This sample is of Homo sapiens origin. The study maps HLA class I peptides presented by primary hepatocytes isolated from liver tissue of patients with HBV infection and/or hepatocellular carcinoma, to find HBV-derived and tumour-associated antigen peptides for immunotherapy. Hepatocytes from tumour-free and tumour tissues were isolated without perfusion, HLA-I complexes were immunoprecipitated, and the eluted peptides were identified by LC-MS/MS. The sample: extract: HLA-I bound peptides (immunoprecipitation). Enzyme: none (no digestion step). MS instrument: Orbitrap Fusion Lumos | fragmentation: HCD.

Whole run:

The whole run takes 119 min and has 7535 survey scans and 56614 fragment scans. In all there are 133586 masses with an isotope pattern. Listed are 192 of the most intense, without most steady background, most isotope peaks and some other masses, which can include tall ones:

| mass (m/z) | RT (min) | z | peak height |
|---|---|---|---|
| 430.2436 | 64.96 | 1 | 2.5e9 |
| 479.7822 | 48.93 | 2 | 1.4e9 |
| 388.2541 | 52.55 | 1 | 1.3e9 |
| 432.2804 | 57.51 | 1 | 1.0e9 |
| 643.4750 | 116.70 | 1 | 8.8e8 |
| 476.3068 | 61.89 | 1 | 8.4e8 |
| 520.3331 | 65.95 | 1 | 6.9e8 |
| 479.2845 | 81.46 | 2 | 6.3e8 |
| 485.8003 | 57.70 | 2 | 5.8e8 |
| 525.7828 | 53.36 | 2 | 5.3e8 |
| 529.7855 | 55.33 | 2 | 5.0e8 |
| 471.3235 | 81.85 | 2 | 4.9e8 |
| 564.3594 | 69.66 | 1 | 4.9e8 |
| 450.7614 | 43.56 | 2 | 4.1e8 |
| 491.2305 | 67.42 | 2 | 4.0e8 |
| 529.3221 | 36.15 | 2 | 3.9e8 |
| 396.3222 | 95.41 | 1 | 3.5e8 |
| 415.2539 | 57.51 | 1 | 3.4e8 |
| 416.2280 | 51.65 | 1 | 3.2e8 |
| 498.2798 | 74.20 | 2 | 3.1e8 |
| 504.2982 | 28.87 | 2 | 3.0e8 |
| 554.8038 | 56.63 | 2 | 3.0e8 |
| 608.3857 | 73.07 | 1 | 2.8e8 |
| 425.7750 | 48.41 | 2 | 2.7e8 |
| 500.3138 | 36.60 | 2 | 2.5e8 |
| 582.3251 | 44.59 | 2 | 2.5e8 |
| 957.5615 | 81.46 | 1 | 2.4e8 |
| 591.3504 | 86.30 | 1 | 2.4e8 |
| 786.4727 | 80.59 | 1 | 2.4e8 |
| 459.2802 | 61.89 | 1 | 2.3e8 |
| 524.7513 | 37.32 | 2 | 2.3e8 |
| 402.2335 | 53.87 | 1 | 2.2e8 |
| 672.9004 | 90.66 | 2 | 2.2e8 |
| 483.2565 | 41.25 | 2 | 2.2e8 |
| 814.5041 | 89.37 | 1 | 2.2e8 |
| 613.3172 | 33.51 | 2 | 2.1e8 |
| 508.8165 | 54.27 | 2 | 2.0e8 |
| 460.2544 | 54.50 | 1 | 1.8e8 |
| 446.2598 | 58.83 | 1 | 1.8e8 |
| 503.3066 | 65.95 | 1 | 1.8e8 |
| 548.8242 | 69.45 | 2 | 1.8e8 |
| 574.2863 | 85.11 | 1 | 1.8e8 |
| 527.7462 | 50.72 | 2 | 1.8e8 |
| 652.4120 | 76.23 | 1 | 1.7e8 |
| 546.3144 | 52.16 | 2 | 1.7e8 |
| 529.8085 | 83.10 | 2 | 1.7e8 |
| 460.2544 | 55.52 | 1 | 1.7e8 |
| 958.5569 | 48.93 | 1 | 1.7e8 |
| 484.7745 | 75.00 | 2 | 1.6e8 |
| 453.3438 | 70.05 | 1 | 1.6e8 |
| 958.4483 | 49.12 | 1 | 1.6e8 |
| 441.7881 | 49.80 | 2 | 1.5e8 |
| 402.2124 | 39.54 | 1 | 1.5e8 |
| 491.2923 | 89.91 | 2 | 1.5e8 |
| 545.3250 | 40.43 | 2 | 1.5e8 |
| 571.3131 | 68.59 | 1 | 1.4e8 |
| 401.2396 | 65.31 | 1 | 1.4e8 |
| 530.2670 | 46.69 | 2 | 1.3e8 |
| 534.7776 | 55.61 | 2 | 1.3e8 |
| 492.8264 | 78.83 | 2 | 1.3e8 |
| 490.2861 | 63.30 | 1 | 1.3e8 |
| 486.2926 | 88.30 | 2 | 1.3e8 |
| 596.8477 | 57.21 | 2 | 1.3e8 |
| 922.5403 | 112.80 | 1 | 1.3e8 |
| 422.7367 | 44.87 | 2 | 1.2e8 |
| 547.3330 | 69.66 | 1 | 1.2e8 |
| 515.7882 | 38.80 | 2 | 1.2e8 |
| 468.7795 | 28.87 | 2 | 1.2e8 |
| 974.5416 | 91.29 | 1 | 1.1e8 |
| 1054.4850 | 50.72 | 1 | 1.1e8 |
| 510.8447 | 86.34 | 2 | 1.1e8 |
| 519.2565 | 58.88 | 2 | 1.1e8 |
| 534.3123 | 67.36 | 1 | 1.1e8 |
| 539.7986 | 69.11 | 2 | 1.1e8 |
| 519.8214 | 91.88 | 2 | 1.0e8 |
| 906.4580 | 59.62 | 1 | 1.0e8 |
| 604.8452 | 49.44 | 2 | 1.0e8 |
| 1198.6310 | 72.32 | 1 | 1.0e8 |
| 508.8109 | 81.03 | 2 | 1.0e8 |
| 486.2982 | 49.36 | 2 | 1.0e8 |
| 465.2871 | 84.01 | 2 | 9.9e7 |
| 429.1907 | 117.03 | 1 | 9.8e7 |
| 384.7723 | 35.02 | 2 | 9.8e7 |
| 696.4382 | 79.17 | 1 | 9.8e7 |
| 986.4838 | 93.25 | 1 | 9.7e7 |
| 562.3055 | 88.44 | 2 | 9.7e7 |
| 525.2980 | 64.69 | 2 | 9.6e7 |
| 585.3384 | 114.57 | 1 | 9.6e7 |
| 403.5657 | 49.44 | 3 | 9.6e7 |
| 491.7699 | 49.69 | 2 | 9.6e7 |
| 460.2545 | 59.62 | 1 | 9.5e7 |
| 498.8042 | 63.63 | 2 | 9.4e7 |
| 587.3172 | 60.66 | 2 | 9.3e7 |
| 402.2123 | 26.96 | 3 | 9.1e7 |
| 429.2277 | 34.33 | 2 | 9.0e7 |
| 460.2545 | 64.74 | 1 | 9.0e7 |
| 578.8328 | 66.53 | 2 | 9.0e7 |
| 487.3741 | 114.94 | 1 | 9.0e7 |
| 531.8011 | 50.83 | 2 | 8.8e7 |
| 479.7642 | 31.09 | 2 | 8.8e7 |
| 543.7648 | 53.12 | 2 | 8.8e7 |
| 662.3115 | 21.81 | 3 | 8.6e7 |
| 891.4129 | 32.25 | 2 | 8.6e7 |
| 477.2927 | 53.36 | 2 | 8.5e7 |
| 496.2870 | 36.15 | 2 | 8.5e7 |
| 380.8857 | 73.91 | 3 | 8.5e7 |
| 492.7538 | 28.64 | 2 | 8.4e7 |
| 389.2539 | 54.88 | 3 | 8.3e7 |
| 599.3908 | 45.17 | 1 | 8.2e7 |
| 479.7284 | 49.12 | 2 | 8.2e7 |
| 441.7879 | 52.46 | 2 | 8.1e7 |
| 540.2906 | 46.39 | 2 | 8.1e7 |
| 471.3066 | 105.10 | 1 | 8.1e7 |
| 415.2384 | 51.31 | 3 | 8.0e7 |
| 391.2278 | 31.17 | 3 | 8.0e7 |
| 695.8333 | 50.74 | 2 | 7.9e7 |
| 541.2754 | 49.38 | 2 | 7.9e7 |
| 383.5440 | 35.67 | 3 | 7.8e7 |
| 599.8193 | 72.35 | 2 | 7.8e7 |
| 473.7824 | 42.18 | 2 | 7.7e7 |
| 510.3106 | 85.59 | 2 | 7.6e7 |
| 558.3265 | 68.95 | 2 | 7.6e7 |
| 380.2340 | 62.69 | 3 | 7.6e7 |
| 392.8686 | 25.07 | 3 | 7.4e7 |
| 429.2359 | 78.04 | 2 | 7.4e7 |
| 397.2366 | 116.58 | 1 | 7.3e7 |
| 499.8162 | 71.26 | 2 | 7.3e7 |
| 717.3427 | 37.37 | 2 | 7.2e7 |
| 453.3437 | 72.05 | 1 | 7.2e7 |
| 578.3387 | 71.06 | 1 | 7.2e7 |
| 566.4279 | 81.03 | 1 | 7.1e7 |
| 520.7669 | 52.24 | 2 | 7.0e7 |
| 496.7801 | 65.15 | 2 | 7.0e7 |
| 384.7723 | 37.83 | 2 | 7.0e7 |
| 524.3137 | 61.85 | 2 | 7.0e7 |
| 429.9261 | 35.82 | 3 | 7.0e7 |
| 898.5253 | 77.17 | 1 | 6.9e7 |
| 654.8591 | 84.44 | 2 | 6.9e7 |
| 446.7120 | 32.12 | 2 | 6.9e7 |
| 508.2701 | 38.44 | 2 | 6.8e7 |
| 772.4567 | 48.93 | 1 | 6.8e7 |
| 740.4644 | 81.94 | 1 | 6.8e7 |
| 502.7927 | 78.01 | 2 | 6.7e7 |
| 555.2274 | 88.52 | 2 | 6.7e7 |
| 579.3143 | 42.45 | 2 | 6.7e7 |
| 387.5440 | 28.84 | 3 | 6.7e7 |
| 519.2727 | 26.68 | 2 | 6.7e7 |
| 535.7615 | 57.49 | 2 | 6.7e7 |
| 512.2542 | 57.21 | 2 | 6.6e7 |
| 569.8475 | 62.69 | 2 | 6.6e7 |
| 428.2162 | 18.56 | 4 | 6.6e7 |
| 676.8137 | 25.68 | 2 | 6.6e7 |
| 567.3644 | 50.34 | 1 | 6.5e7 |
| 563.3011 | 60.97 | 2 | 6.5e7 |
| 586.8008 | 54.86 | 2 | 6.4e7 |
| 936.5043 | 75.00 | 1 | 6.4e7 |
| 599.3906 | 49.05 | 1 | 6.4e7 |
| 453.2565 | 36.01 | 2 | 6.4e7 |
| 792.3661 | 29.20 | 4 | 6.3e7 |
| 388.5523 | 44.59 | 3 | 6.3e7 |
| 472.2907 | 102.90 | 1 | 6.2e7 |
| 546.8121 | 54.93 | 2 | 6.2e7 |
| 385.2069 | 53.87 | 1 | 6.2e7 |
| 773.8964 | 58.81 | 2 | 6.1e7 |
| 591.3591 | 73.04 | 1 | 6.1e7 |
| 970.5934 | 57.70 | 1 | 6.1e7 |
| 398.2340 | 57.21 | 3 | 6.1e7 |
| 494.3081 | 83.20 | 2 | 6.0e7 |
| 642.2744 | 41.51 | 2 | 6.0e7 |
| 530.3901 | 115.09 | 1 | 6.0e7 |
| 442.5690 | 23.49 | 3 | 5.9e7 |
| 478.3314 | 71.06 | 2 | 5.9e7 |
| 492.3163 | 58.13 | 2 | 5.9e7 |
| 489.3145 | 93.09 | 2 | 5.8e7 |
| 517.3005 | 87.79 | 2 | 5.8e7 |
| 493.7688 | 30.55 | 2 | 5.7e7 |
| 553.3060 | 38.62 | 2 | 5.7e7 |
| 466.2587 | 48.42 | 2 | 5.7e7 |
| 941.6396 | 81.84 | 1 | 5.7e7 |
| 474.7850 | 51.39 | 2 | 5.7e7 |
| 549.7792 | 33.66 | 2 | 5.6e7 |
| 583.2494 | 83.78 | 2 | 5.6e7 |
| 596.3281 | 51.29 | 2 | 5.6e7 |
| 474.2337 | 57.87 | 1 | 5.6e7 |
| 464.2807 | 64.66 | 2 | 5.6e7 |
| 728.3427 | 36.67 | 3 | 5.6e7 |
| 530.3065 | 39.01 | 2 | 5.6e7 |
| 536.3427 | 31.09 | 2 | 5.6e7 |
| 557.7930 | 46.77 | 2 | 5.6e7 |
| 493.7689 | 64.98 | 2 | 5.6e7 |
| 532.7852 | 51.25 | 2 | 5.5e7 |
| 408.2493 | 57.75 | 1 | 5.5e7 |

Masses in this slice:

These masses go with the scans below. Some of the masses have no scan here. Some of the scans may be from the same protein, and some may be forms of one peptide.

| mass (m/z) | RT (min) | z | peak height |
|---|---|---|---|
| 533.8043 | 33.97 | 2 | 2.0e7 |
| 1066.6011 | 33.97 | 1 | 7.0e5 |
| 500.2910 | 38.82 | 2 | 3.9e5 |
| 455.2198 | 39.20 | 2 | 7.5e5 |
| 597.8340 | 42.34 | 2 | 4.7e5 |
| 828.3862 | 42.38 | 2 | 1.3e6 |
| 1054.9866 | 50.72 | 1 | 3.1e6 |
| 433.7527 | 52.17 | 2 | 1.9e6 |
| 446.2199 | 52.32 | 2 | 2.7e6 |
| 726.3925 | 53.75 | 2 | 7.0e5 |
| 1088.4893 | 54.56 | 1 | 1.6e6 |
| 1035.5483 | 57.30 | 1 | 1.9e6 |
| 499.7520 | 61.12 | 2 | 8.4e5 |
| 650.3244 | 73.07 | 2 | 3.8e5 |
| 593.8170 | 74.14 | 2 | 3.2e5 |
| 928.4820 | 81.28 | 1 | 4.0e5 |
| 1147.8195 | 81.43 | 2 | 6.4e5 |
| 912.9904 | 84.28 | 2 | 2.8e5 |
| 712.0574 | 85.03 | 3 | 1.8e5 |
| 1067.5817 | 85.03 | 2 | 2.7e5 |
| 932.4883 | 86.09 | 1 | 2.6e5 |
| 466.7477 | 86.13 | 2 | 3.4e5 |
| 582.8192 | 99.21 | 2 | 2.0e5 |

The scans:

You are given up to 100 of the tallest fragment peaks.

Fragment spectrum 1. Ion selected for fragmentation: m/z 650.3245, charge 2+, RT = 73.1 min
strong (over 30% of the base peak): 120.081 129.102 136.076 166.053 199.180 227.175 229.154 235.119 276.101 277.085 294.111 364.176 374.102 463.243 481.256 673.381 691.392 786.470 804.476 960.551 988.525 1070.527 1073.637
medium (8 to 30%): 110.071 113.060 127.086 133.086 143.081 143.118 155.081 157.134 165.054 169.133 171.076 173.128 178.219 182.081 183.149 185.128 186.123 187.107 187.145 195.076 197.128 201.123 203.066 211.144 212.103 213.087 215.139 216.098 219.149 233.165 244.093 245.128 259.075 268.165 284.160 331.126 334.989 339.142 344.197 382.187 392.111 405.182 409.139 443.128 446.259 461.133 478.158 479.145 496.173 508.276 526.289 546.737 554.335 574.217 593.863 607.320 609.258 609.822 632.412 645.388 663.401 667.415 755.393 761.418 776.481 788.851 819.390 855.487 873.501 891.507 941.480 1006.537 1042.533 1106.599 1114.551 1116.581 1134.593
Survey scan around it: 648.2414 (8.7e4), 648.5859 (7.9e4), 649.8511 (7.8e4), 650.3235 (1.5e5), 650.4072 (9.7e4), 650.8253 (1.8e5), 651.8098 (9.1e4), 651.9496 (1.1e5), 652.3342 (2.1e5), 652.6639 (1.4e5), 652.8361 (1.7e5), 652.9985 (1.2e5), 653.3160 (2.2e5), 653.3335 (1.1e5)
Best hit: HPFVPILSDQM[Oxidation] (confidence 99%)
Assignments:
166.053 y_1
277.085 y_2-NH3
199.180 internal IL-CO
481.256 b_4
235.119 b_2
691.392 b_6
988.525 b_9-H2O
804.476 b_7
227.175 internal IL
364.176 b_3-H2O
120.081 imm. F
276.101 y_2-H2O
463.243 b_4-H2O
294.111 y_2
786.470 b_7-H2O
673.381 b_6-H2O
1134.593 b_10
1006.537 b_9
244.093 internal DQ
201.123 internal LS
776.481 a_7
873.501 b_8-H2O
409.139 y_3
526.289 internal PILSD
479.145 y_4-NH3
344.197 internal PFV
1116.581 b_10-H2O
110.071 imm. H
609.258 y_5
211.144 internal PI
496.173 y_4
331.126 internal SDQ
382.187 b_3
392.111 y_3-NH3
173.128 internal LS-CO
1106.599 a_10
663.401 a_6
203.066 internal SD
183.149 internal PI-CO
891.507 b_8
446.259 b_8²⁺
667.415 internal PFVPIL
819.390 y_7
554.335 internal PFVPI
755.393 y_7-CH4SO
197.128 internal VP
216.098 internal DQ-CO
169.133 internal VP-CO
478.158 y_4-H2O
245.128 internal PF

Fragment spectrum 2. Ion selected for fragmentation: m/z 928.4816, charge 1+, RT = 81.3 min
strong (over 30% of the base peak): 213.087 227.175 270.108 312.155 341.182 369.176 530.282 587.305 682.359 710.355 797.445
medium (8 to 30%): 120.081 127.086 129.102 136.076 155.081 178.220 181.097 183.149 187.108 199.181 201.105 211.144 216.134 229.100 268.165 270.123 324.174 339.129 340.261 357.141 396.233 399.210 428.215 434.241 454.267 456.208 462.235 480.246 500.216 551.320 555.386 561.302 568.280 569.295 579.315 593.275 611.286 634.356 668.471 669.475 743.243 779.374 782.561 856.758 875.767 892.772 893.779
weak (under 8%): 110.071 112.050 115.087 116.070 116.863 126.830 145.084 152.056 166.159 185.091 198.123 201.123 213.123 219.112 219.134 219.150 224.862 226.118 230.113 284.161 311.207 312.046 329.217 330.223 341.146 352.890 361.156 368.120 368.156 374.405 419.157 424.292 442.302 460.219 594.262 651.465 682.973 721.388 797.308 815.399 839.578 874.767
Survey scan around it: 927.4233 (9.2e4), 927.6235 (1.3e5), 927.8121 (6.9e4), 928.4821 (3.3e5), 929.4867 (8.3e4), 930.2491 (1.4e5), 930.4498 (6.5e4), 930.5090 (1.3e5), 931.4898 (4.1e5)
Best hit: MPIGPDVSL (confidence 99%)
Assignments:
530.282 y_5
797.445 y_8
682.359 a_7
587.305 y_6
710.355 b_7
399.210 b_4
611.286 b_6
201.105 a_2
229.100 b_2
593.275 b_6-H2O
779.374 b_8-H2O
569.295 y_6-H2O
201.123 y_2-H2O
219.134 y_2

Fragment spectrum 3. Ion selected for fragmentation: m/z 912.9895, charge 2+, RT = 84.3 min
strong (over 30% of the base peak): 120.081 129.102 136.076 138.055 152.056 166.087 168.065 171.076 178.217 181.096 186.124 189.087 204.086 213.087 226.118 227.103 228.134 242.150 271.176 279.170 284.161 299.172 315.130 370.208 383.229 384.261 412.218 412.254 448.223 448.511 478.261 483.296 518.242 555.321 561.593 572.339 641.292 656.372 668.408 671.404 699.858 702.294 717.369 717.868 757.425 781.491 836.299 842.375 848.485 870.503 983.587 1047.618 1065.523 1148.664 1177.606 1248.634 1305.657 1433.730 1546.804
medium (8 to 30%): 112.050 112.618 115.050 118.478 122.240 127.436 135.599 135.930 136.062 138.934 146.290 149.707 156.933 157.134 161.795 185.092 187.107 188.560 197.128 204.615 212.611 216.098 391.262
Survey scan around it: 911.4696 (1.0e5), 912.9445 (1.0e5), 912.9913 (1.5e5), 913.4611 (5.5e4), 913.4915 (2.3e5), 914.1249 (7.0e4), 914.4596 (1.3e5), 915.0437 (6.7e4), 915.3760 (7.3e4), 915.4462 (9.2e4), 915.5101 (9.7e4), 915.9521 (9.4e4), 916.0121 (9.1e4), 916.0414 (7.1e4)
Best hit: STSGSSGLTTGKIAGAGLLF (confidence 90%)
Assignments:
279.170 y_2
120.081 imm. F
1148.664 y_12
1177.606 b_13
1433.730 b_17
1546.804 b_18
299.172 internal GAGL
315.130 b_4-H2O
1248.634 b_14
717.868 b_17²⁺+i
1047.618 y_11
1305.657 b_15
717.369 b_17²⁺
171.076 b_2-H2O
166.087 y_1
189.087 b_2
242.150 internal IAG

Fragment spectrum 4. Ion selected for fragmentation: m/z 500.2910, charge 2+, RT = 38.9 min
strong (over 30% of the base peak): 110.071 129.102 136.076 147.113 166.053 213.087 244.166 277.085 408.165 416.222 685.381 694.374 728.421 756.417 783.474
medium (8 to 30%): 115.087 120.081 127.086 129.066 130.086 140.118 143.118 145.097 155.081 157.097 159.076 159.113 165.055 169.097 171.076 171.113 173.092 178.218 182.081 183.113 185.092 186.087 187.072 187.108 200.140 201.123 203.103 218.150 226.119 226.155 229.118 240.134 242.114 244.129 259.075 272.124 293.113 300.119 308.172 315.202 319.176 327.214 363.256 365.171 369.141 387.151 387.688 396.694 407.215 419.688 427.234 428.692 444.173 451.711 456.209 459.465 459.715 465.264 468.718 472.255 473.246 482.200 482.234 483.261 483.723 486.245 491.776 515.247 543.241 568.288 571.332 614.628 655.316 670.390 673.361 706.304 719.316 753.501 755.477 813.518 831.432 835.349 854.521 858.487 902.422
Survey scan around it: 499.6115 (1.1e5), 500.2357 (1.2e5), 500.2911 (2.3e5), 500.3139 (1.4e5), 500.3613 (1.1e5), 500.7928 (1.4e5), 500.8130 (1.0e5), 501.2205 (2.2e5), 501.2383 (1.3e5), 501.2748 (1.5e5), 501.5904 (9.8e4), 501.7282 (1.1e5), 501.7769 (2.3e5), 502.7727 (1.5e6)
Best hit: RAVPFNAPK (confidence 99%)
Assignments:
129.102 y_1-H2O
244.166 y_2
756.417 b_7
728.421 a_7
685.381 b_6
147.113 y_1
327.214 b_3
571.332 b_5
226.155 y_2-H2O
120.081 imm. F
130.086 y_1-NH3
427.234 b_8²⁺
491.776 parent-NH3²⁺
315.202 y_3
673.361 y_6
Likely also present: SPDSGVYEM[Oxidation], charge 2, m/z 500.70; its peaks: y_1 166.053, b_2 185.092, b_3 300.119, b_4 387.151, b_5 444.173, b_6 543.241, b_7 706.304, b_8 835.349

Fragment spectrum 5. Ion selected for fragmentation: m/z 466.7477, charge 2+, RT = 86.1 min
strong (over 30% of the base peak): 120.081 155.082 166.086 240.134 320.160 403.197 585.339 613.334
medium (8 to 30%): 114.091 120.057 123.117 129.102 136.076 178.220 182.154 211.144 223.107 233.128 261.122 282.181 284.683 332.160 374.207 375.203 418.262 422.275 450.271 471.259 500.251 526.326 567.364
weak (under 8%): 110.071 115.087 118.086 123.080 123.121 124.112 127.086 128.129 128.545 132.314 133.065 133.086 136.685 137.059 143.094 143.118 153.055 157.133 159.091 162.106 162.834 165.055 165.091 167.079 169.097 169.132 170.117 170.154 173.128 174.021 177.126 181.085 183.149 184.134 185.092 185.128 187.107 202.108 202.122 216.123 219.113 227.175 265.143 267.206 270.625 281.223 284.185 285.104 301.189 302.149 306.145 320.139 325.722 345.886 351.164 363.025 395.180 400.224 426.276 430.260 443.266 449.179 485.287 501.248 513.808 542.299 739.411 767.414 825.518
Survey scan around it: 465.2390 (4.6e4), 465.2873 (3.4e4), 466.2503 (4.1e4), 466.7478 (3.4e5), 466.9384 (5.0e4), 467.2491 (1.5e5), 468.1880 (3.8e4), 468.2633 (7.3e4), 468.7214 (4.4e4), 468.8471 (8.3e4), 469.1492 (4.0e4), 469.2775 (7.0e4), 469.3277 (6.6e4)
Best hit: YPAAPLPGF (confidence 99%)
Assignments:
320.160 y_3
613.334 b_6
120.081 imm. F
585.339 a_6
166.086 y_1
240.134 internal PAA
403.197 b_4
332.160 b_3
450.271 internal PAAPL
282.181 internal APL
375.203 a_4
136.076 imm. Y
500.251 b_5
223.107 y_2
233.128 a_2
261.122 b_2
767.414 b_8
302.149 y_3-H2O
739.411 a_8

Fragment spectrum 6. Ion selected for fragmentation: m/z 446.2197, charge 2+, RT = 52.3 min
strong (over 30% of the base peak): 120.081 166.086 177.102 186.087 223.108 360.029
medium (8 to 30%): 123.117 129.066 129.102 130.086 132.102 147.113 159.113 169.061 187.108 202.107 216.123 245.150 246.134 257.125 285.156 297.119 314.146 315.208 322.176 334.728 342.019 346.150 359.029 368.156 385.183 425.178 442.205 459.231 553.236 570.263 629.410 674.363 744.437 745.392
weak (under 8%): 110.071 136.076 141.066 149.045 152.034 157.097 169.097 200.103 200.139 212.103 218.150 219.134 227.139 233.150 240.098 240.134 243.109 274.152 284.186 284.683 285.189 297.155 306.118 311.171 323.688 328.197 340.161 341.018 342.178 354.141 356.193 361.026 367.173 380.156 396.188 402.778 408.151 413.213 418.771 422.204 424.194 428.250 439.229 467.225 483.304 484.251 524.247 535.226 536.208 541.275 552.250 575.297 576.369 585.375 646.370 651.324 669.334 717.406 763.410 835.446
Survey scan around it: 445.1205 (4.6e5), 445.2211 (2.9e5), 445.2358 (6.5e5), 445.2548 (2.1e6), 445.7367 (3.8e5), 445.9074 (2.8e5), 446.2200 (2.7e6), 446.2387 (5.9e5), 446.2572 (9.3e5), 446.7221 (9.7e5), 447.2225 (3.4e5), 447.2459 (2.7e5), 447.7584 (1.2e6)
Best hit: GQQAGQVGF (confidence 98%)
Assignments:
166.086 y_1
223.108 y_2
120.081 imm. F
186.087 b_2
257.125 internal QQ
314.146 b_3
368.156 b_4-NH3
385.183 b_4
169.061 b_2-NH3
570.263 b_6
129.102 internal VG-CO
442.205 b_5
297.119 b_3-NH3
553.236 b_6-NH3
322.176 y_3
129.066 internal AG
425.178 b_5-NH3
285.156 internal GQV
157.097 internal VG
200.103 internal QA
367.173 b_4-H2O
356.193 internal AGQV
552.250 b_6-H2O
342.178 internal GQVG
424.194 b_5-H2O
651.324 b_7-H2O
669.334 b_7
Likely also present: FDGRVVAK, charge 2, m/z 446.26; its peaks: y_1 147.113, y_2 218.150, b_5 575.297, y_6 629.410, b_6 674.363, y_7 744.437

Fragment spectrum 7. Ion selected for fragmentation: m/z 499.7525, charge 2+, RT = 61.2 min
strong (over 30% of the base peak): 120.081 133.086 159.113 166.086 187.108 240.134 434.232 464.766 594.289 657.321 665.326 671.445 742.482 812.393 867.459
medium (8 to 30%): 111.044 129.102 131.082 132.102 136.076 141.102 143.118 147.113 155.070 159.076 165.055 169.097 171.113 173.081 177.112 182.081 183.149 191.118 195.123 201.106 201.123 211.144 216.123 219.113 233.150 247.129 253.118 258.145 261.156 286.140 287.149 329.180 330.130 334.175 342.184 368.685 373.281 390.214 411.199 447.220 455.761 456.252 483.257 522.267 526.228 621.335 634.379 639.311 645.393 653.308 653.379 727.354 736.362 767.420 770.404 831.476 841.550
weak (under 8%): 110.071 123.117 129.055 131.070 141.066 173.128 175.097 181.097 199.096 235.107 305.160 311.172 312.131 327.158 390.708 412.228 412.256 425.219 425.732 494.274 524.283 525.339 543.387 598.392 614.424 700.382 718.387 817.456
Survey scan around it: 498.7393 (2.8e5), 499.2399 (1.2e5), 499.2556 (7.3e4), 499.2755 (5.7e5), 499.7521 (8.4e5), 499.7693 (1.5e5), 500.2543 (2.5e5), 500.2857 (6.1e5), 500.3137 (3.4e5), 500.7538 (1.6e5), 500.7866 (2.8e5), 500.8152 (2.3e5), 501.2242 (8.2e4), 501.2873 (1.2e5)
Best hit: MPISSHVDL (confidence 99%)
Assignments:
434.232 y_8²⁺
867.459 y_8
657.321 y_6
770.404 y_7
132.102 y_1
247.129 y_2
639.311 y_6-H2O
201.106 a_2
653.308 b_6
342.184 b_3
483.257 y_4
110.071 imm. H
327.158 b_6²⁺

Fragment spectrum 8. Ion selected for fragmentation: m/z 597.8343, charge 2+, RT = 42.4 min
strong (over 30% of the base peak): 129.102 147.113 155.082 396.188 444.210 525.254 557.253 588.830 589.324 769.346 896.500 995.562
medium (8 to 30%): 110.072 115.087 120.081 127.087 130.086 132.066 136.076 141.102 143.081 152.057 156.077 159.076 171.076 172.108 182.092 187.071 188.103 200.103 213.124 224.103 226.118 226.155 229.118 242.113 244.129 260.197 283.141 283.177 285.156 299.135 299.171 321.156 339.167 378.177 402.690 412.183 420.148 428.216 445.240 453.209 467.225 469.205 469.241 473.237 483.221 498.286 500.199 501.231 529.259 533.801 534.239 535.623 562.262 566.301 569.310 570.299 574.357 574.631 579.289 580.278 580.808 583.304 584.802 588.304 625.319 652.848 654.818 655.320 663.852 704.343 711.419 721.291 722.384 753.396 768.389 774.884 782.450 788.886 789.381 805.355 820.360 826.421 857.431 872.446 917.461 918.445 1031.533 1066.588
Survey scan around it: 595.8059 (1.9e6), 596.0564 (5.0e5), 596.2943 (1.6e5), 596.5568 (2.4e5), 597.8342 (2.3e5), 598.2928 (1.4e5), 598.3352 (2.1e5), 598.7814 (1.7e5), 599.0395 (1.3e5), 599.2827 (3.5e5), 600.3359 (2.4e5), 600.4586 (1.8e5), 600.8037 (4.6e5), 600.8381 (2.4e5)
Best hit: QAVNAHSNILK (confidence 99%)
Assignments:
589.324 parent-NH3²⁺
588.830 parent-H2O²⁺
129.102 y_1-H2O
995.562 y_9
896.500 y_8
396.188 b_4-NH3
147.113 y_1
918.445 b_9-NH3
805.355 b_8-NH3
200.103 b_2
172.108 a_2
402.690 b_8-H2O²⁺
574.357 y_5
711.419 y_6
110.072 imm. H
782.450 y_7
260.197 y_2
1031.533 b_10-NH3
299.171 b_3
1066.588 y_10
467.225 b_5-NH3
130.086 y_1-NH3
498.286 y_9²⁺
182.092 b_2-H2O
533.801 y_10²⁺
285.156 internal AVN
917.461 b_9-H2O

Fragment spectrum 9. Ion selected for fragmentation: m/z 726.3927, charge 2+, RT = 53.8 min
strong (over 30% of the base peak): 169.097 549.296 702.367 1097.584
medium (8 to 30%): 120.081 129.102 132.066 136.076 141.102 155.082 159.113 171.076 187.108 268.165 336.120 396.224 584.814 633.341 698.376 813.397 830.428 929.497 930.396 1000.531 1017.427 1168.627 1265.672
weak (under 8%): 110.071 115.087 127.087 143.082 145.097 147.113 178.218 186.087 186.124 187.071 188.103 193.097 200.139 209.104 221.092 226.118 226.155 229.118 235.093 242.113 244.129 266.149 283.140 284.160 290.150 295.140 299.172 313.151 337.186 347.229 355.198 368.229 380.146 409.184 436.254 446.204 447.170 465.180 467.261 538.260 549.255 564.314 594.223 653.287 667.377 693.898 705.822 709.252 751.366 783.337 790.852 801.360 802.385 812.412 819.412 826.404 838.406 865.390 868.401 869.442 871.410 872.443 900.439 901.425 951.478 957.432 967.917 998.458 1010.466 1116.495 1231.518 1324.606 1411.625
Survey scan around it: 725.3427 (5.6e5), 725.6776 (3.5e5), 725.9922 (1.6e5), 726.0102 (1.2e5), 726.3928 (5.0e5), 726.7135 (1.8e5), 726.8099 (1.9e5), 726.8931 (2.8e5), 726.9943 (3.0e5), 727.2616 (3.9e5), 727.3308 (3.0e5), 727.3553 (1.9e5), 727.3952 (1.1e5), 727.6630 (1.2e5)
Best hit: SVPAPAVQPEESLK (confidence 99%)
Assignments:
549.296 y_10²⁺
1097.584 y_10
702.367 y_6
169.097 b_2-H2O
929.497 y_8
633.341 y_12²⁺
129.102 y_1-H2O
1265.672 y_12
830.428 y_7
1000.531 y_9
187.108 b_2
159.113 a_2
813.397 y_7-NH3
268.165 internal VPA
396.224 internal PAVQ
1168.627 y_11
584.814 y_11²⁺
337.186 b_4-H2O
812.412 y_7-H2O
226.118 internal QP
284.160 b_3
564.314 internal PAPAVQ
436.254 internal PAPAV
299.172 internal AVQ
147.113 y_1
347.229 y_3
355.198 b_4
266.149 b_3-H2O

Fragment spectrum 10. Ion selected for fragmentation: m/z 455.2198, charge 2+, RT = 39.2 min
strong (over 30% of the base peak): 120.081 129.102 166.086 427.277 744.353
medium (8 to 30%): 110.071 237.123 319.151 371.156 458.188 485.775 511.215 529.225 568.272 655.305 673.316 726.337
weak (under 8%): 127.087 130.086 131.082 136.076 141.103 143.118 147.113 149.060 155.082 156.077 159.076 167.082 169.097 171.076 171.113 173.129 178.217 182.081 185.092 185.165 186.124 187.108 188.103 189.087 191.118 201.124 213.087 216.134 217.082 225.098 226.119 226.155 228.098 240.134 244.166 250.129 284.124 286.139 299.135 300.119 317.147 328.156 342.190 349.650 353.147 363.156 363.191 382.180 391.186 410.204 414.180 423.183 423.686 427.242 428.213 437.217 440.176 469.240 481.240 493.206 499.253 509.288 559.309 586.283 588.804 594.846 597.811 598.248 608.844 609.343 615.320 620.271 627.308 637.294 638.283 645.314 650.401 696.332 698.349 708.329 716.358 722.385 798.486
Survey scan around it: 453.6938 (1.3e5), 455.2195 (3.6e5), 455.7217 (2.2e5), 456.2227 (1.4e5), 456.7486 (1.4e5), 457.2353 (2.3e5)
Best hit: KSPDASSAF (confidence 99%)
Assignments:
166.086 y_1
120.081 imm. F
744.353 b_8
655.305 b_7-H2O
673.316 b_7
237.123 y_2
371.156 internal SPDA
726.337 b_8-H2O
529.225 internal PDASSA
458.188 internal PDASS
568.272 b_6-H2O
716.358 a_8
284.124 internal PDA
428.213 b_4
159.076 internal AS
499.253 b_5
586.283 b_6
213.087 internal PD
216.134 b_2
328.156 b_7-H2O²⁺
410.204 b_4-H2O
300.119 internal SPD
250.129 b_5²⁺
167.082 internal SP-H2O
131.082 internal AS-CO
185.092 internal SP
481.240 b_5-H2O
317.147 internal ASSA

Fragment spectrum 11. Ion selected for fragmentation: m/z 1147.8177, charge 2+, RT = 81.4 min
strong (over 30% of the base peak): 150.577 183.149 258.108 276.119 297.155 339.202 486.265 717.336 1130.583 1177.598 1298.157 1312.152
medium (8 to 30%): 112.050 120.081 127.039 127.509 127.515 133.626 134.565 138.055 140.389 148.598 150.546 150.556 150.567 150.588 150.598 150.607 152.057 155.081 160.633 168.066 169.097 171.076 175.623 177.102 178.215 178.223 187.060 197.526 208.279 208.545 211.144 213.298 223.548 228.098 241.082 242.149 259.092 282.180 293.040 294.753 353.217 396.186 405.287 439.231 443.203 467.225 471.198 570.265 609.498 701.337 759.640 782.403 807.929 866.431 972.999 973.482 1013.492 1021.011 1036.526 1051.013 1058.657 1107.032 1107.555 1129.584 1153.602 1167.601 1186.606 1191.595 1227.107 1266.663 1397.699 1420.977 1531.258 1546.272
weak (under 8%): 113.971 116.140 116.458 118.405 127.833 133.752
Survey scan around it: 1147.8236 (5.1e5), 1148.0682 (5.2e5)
Best hit: no peptide assigned

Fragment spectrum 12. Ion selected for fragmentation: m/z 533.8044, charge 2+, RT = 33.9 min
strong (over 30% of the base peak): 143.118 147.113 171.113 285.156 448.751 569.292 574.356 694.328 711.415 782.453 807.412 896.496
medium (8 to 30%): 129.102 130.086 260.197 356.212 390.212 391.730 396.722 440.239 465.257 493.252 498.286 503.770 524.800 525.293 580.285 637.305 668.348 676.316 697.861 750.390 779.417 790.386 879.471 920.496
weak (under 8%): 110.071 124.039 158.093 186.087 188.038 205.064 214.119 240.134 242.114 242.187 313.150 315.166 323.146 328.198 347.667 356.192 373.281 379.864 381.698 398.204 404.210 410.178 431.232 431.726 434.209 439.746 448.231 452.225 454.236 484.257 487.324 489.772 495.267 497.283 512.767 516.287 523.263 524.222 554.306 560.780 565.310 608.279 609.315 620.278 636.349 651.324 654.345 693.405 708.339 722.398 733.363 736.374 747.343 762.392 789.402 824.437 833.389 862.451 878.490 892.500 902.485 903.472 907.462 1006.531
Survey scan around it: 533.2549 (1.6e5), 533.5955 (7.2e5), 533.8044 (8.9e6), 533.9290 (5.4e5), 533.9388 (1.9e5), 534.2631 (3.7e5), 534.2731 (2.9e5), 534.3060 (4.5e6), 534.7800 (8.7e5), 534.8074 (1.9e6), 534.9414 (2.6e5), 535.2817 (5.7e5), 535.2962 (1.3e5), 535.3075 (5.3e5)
Compared with scan 8, the neutral mass is about 128.06 Da lighter. Shared peaks include that scan's y_1, y_2, y_5, y_6, y_7, y_8 and y_9²⁺. Moved by the same mass: scan 8's b_3 to 171.113 (b_2 here).
Best hit: AVNAHSNILK (confidence 99%)
Assignments:
896.496 y_8
807.412 b_8
448.751 y_8²⁺
143.118 a_2
711.415 y_6
147.113 y_1
574.356 y_5
782.453 y_7
285.156 b_3
694.328 b_7
171.113 b_2
920.496 b_9
260.197 y_2
498.286 y_9²⁺
129.102 y_1-H2O
130.086 y_1-NH3
356.212 y_6²⁺
525.293 parent-NH3²⁺
493.252 b_5
779.417 a_8
879.471 y_8-NH3
465.257 a_5
391.730 y_7²⁺
440.239 y_8-NH3²⁺
790.386 b_8-NH3
524.800 parent-H2O²⁺
676.316 b_7-H2O
580.285 b_6
452.225 internal HSNI
487.324 y_4
903.472 b_9-NH3
158.093 internal NA-CO
186.087 internal NA
110.071 imm. H
356.192 b_4
315.166 internal SNI
693.405 y_6-H2O
789.402 b_8-H2O
214.119 internal VN
878.490 y_8-H2O
328.198 a_4
323.146 internal NAH
242.187 y_2-H2O
892.500 a_9
347.667 b_7²⁺
489.772 y_9-NH3²⁺
373.281 y_3
439.746 y_8-H2O²⁺
404.210 b_8²⁺
410.178 internal NAHS
902.485 b_9-H2O

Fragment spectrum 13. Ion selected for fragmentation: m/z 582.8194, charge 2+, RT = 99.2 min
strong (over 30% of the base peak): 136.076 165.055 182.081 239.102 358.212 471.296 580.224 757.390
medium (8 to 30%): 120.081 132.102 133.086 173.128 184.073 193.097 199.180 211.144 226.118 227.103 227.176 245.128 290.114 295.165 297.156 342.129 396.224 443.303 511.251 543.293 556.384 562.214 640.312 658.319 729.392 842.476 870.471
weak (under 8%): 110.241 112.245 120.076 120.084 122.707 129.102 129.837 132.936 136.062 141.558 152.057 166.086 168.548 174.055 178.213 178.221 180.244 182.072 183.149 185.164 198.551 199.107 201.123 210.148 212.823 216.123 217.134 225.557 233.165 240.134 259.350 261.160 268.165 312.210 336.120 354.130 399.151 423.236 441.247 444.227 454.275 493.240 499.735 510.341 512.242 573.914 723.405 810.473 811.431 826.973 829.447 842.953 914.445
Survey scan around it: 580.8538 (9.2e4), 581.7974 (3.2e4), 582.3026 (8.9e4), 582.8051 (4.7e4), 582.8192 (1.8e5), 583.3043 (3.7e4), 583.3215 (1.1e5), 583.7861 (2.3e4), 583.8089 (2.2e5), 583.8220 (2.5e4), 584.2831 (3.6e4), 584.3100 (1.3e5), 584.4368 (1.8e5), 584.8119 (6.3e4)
Best hit: FPQAVDVLLY (confidence 99%)
Assignments:
182.081 y_1
136.076 imm. Y
757.390 b_7
870.471 b_8
295.165 y_2
658.319 b_6
396.224 internal PQAV
511.251 internal PQAVD
120.081 imm. F
297.156 internal PQA
245.128 b_2
729.392 a_7
842.476 a_8
640.312 b_6-H2O
543.293 b_5
444.227 b_4
217.134 a_2
Likely also present: LPFLLPEDGY, charge 2, m/z 582.30; its peaks: b_2 211.144, y_2 239.102, y_3 354.130, b_3 358.212, b_4 471.296, y_5 580.224, b_7 810.473

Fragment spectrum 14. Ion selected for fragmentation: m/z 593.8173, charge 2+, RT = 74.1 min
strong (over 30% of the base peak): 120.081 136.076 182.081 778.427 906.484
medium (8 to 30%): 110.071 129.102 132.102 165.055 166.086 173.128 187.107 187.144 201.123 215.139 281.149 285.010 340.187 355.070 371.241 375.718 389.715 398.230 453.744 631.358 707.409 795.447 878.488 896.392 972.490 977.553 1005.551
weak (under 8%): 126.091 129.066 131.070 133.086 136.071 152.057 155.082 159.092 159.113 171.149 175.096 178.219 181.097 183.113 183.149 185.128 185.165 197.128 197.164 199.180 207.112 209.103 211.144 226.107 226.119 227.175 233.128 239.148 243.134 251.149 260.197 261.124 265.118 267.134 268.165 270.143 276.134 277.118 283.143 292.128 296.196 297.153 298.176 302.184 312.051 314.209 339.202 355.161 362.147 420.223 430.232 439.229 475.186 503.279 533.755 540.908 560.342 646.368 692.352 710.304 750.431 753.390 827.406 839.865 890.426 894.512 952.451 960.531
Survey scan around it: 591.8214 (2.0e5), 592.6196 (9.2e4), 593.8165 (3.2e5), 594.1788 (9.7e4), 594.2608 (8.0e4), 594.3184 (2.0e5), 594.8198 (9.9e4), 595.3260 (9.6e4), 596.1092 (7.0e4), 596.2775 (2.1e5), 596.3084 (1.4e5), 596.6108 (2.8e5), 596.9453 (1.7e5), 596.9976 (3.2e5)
Best hit: TLRPYFQVY (confidence 99%)
Assignments:
906.484 b_7
120.081 imm. F
182.081 y_1
778.427 b_6
136.076 imm. Y
977.553 a_8
631.358 b_5
1005.551 b_8
878.488 a_7
453.744 b_7²⁺
281.149 y_2
389.715 b_6²⁺
371.241 b_3
187.144 a_2
215.139 b_2
972.490 y_7
233.128 internal PY-CO
750.431 a_6
276.134 internal FQ
503.279 b_8²⁺
261.124 internal PY
197.128 b_2-H2O

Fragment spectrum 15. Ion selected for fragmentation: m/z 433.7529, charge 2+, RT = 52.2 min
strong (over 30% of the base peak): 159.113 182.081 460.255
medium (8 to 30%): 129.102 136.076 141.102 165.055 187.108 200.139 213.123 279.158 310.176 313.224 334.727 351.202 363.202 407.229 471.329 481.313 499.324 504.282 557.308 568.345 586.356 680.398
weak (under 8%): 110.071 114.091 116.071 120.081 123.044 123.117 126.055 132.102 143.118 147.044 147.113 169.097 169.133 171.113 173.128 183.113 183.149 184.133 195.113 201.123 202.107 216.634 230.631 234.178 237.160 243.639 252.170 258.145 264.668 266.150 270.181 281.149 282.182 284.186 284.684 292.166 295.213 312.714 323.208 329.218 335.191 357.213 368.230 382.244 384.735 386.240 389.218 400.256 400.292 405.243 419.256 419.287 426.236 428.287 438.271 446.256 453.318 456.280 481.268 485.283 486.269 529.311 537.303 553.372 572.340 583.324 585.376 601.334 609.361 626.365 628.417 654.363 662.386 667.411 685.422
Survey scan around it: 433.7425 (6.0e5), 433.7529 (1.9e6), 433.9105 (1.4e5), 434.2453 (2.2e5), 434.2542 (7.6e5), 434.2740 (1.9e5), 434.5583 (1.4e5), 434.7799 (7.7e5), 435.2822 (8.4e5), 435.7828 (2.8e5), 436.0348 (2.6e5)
Best hit: SVAKISVY (confidence 99%)
Assignments:
159.113 a_2
182.081 y_1
136.076 imm. Y
680.398 y_6
187.108 b_2
499.324 b_5
586.356 b_6
481.313 b_5-H2O
471.329 a_5
568.345 b_6-H2O
313.224 internal AKI
169.097 b_2-H2O
400.256 internal AKIS
386.240 b_4
428.287 internal KISV
667.411 b_7-H2O
609.361 y_5
281.149 y_2
258.145 b_3
685.422 b_7
329.218 internal KIS
481.268 y_4
662.386 y_6-H2O
368.230 b_4-H2O

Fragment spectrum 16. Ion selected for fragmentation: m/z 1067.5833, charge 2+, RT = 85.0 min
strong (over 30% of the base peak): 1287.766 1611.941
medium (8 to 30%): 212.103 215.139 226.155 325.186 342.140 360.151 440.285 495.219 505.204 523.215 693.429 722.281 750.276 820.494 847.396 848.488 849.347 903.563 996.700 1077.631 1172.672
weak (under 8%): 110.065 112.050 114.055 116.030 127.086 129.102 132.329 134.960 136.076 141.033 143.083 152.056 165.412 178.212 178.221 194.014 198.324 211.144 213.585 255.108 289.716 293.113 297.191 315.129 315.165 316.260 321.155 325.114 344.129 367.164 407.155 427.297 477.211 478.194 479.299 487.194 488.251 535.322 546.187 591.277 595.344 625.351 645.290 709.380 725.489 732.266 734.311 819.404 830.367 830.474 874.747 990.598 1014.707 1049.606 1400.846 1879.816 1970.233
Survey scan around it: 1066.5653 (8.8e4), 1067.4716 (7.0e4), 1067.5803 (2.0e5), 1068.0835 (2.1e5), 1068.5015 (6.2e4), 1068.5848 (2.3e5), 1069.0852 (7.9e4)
Best hit: SSGGAYPNIPLSSPLPGVPKPV (confidence 90%)
Assignments:
1287.766 y_13
1611.941 y_16
693.429 y_7
226.155 internal PK
215.139 y_2
440.285 y_4
903.563 y_9
325.186 internal PNI
212.103 internal PN
847.396 b_9
505.204 b_6-H2O
495.219 a_6
342.140 b_5-H2O
523.215 b_6
1077.631 y_11
360.151 b_5
990.598 y_10
595.344 internal PLSSPL
479.299 internal PGVPK
1400.846 y_14
136.076 imm. Y
535.322 internal PNIPL
830.367 b_9-NH3
734.311 b_8
819.404 a_9
488.251 internal YPNI
211.144 internal IP

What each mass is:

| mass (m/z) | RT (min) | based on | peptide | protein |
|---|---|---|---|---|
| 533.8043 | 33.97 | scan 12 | AVNAHSNILK | IMMT |
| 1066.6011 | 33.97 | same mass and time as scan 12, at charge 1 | AVNAHSNILK | IMMT |
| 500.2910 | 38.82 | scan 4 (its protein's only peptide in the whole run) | RAVPFNAPK | CCDC124 (rests on one peptide) |
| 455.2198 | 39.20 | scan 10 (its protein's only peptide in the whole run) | KSPDASSAF | GLE1 (rests on one peptide) |
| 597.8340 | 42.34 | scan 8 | QAVNAHSNILK | IMMT |
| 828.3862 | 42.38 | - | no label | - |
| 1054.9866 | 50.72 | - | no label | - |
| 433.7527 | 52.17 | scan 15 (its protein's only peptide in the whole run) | SVAKISVY | NEU1 (rests on one peptide) |
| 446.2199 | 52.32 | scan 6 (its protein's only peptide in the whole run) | GQQAGQVGF | NFIA (rests on one peptide) |
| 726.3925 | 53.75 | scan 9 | SVPAPAVQPEESLK | IMMT |
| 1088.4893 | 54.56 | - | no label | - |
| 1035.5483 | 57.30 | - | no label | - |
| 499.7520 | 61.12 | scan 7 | MPISSHVDL | AFG2B |
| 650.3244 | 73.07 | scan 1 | HPFVPILSDQM[Oxidation] | DENND3 |
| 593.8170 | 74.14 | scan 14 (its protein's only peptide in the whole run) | TLRPYFQVY | TRIM38 (rests on one peptide) |
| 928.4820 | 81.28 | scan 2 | MPIGPDVSL | AFG2B |
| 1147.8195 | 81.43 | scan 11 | no label | - |
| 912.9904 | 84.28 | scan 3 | STSGSSGLTTGKIAGAGLLF | IMMT |
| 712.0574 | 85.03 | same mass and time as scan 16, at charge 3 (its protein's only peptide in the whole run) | SSGGAYPNIPLSSPLPGVPKPV | PMPCA (rests on one peptide) |
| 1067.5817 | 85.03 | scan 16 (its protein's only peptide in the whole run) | SSGGAYPNIPLSSPLPGVPKPV | PMPCA (rests on one peptide) |
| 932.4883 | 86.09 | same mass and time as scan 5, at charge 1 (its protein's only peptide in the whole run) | YPAAPLPGF | GALK1 (rests on one peptide) |
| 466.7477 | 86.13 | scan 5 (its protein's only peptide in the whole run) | YPAAPLPGF | GALK1 (rests on one peptide) |
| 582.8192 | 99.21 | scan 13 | FPQAVDVLLY | DENND3 |

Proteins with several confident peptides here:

- Scans 1 and 13: 2 peptides of DENN domain-containing protein 3 (DENND3, A2RUS2). These scans cover residues 244-254 and 890-899 of its 1198 residues.
- Scans 2 and 7: 2 peptides of ATPase family gene 2 protein homolog B (AFG2B, Q9BVQ7). These scans cover residues 385-393 and 669-677 of its 753 residues.
- Scans 3, 8, 9 and 12: 4 peptides of MICOS complex subunit MIC60 (IMMT, Q16891). These scans cover residues 34-53, 157-170 and 247-257 of its 758 residues.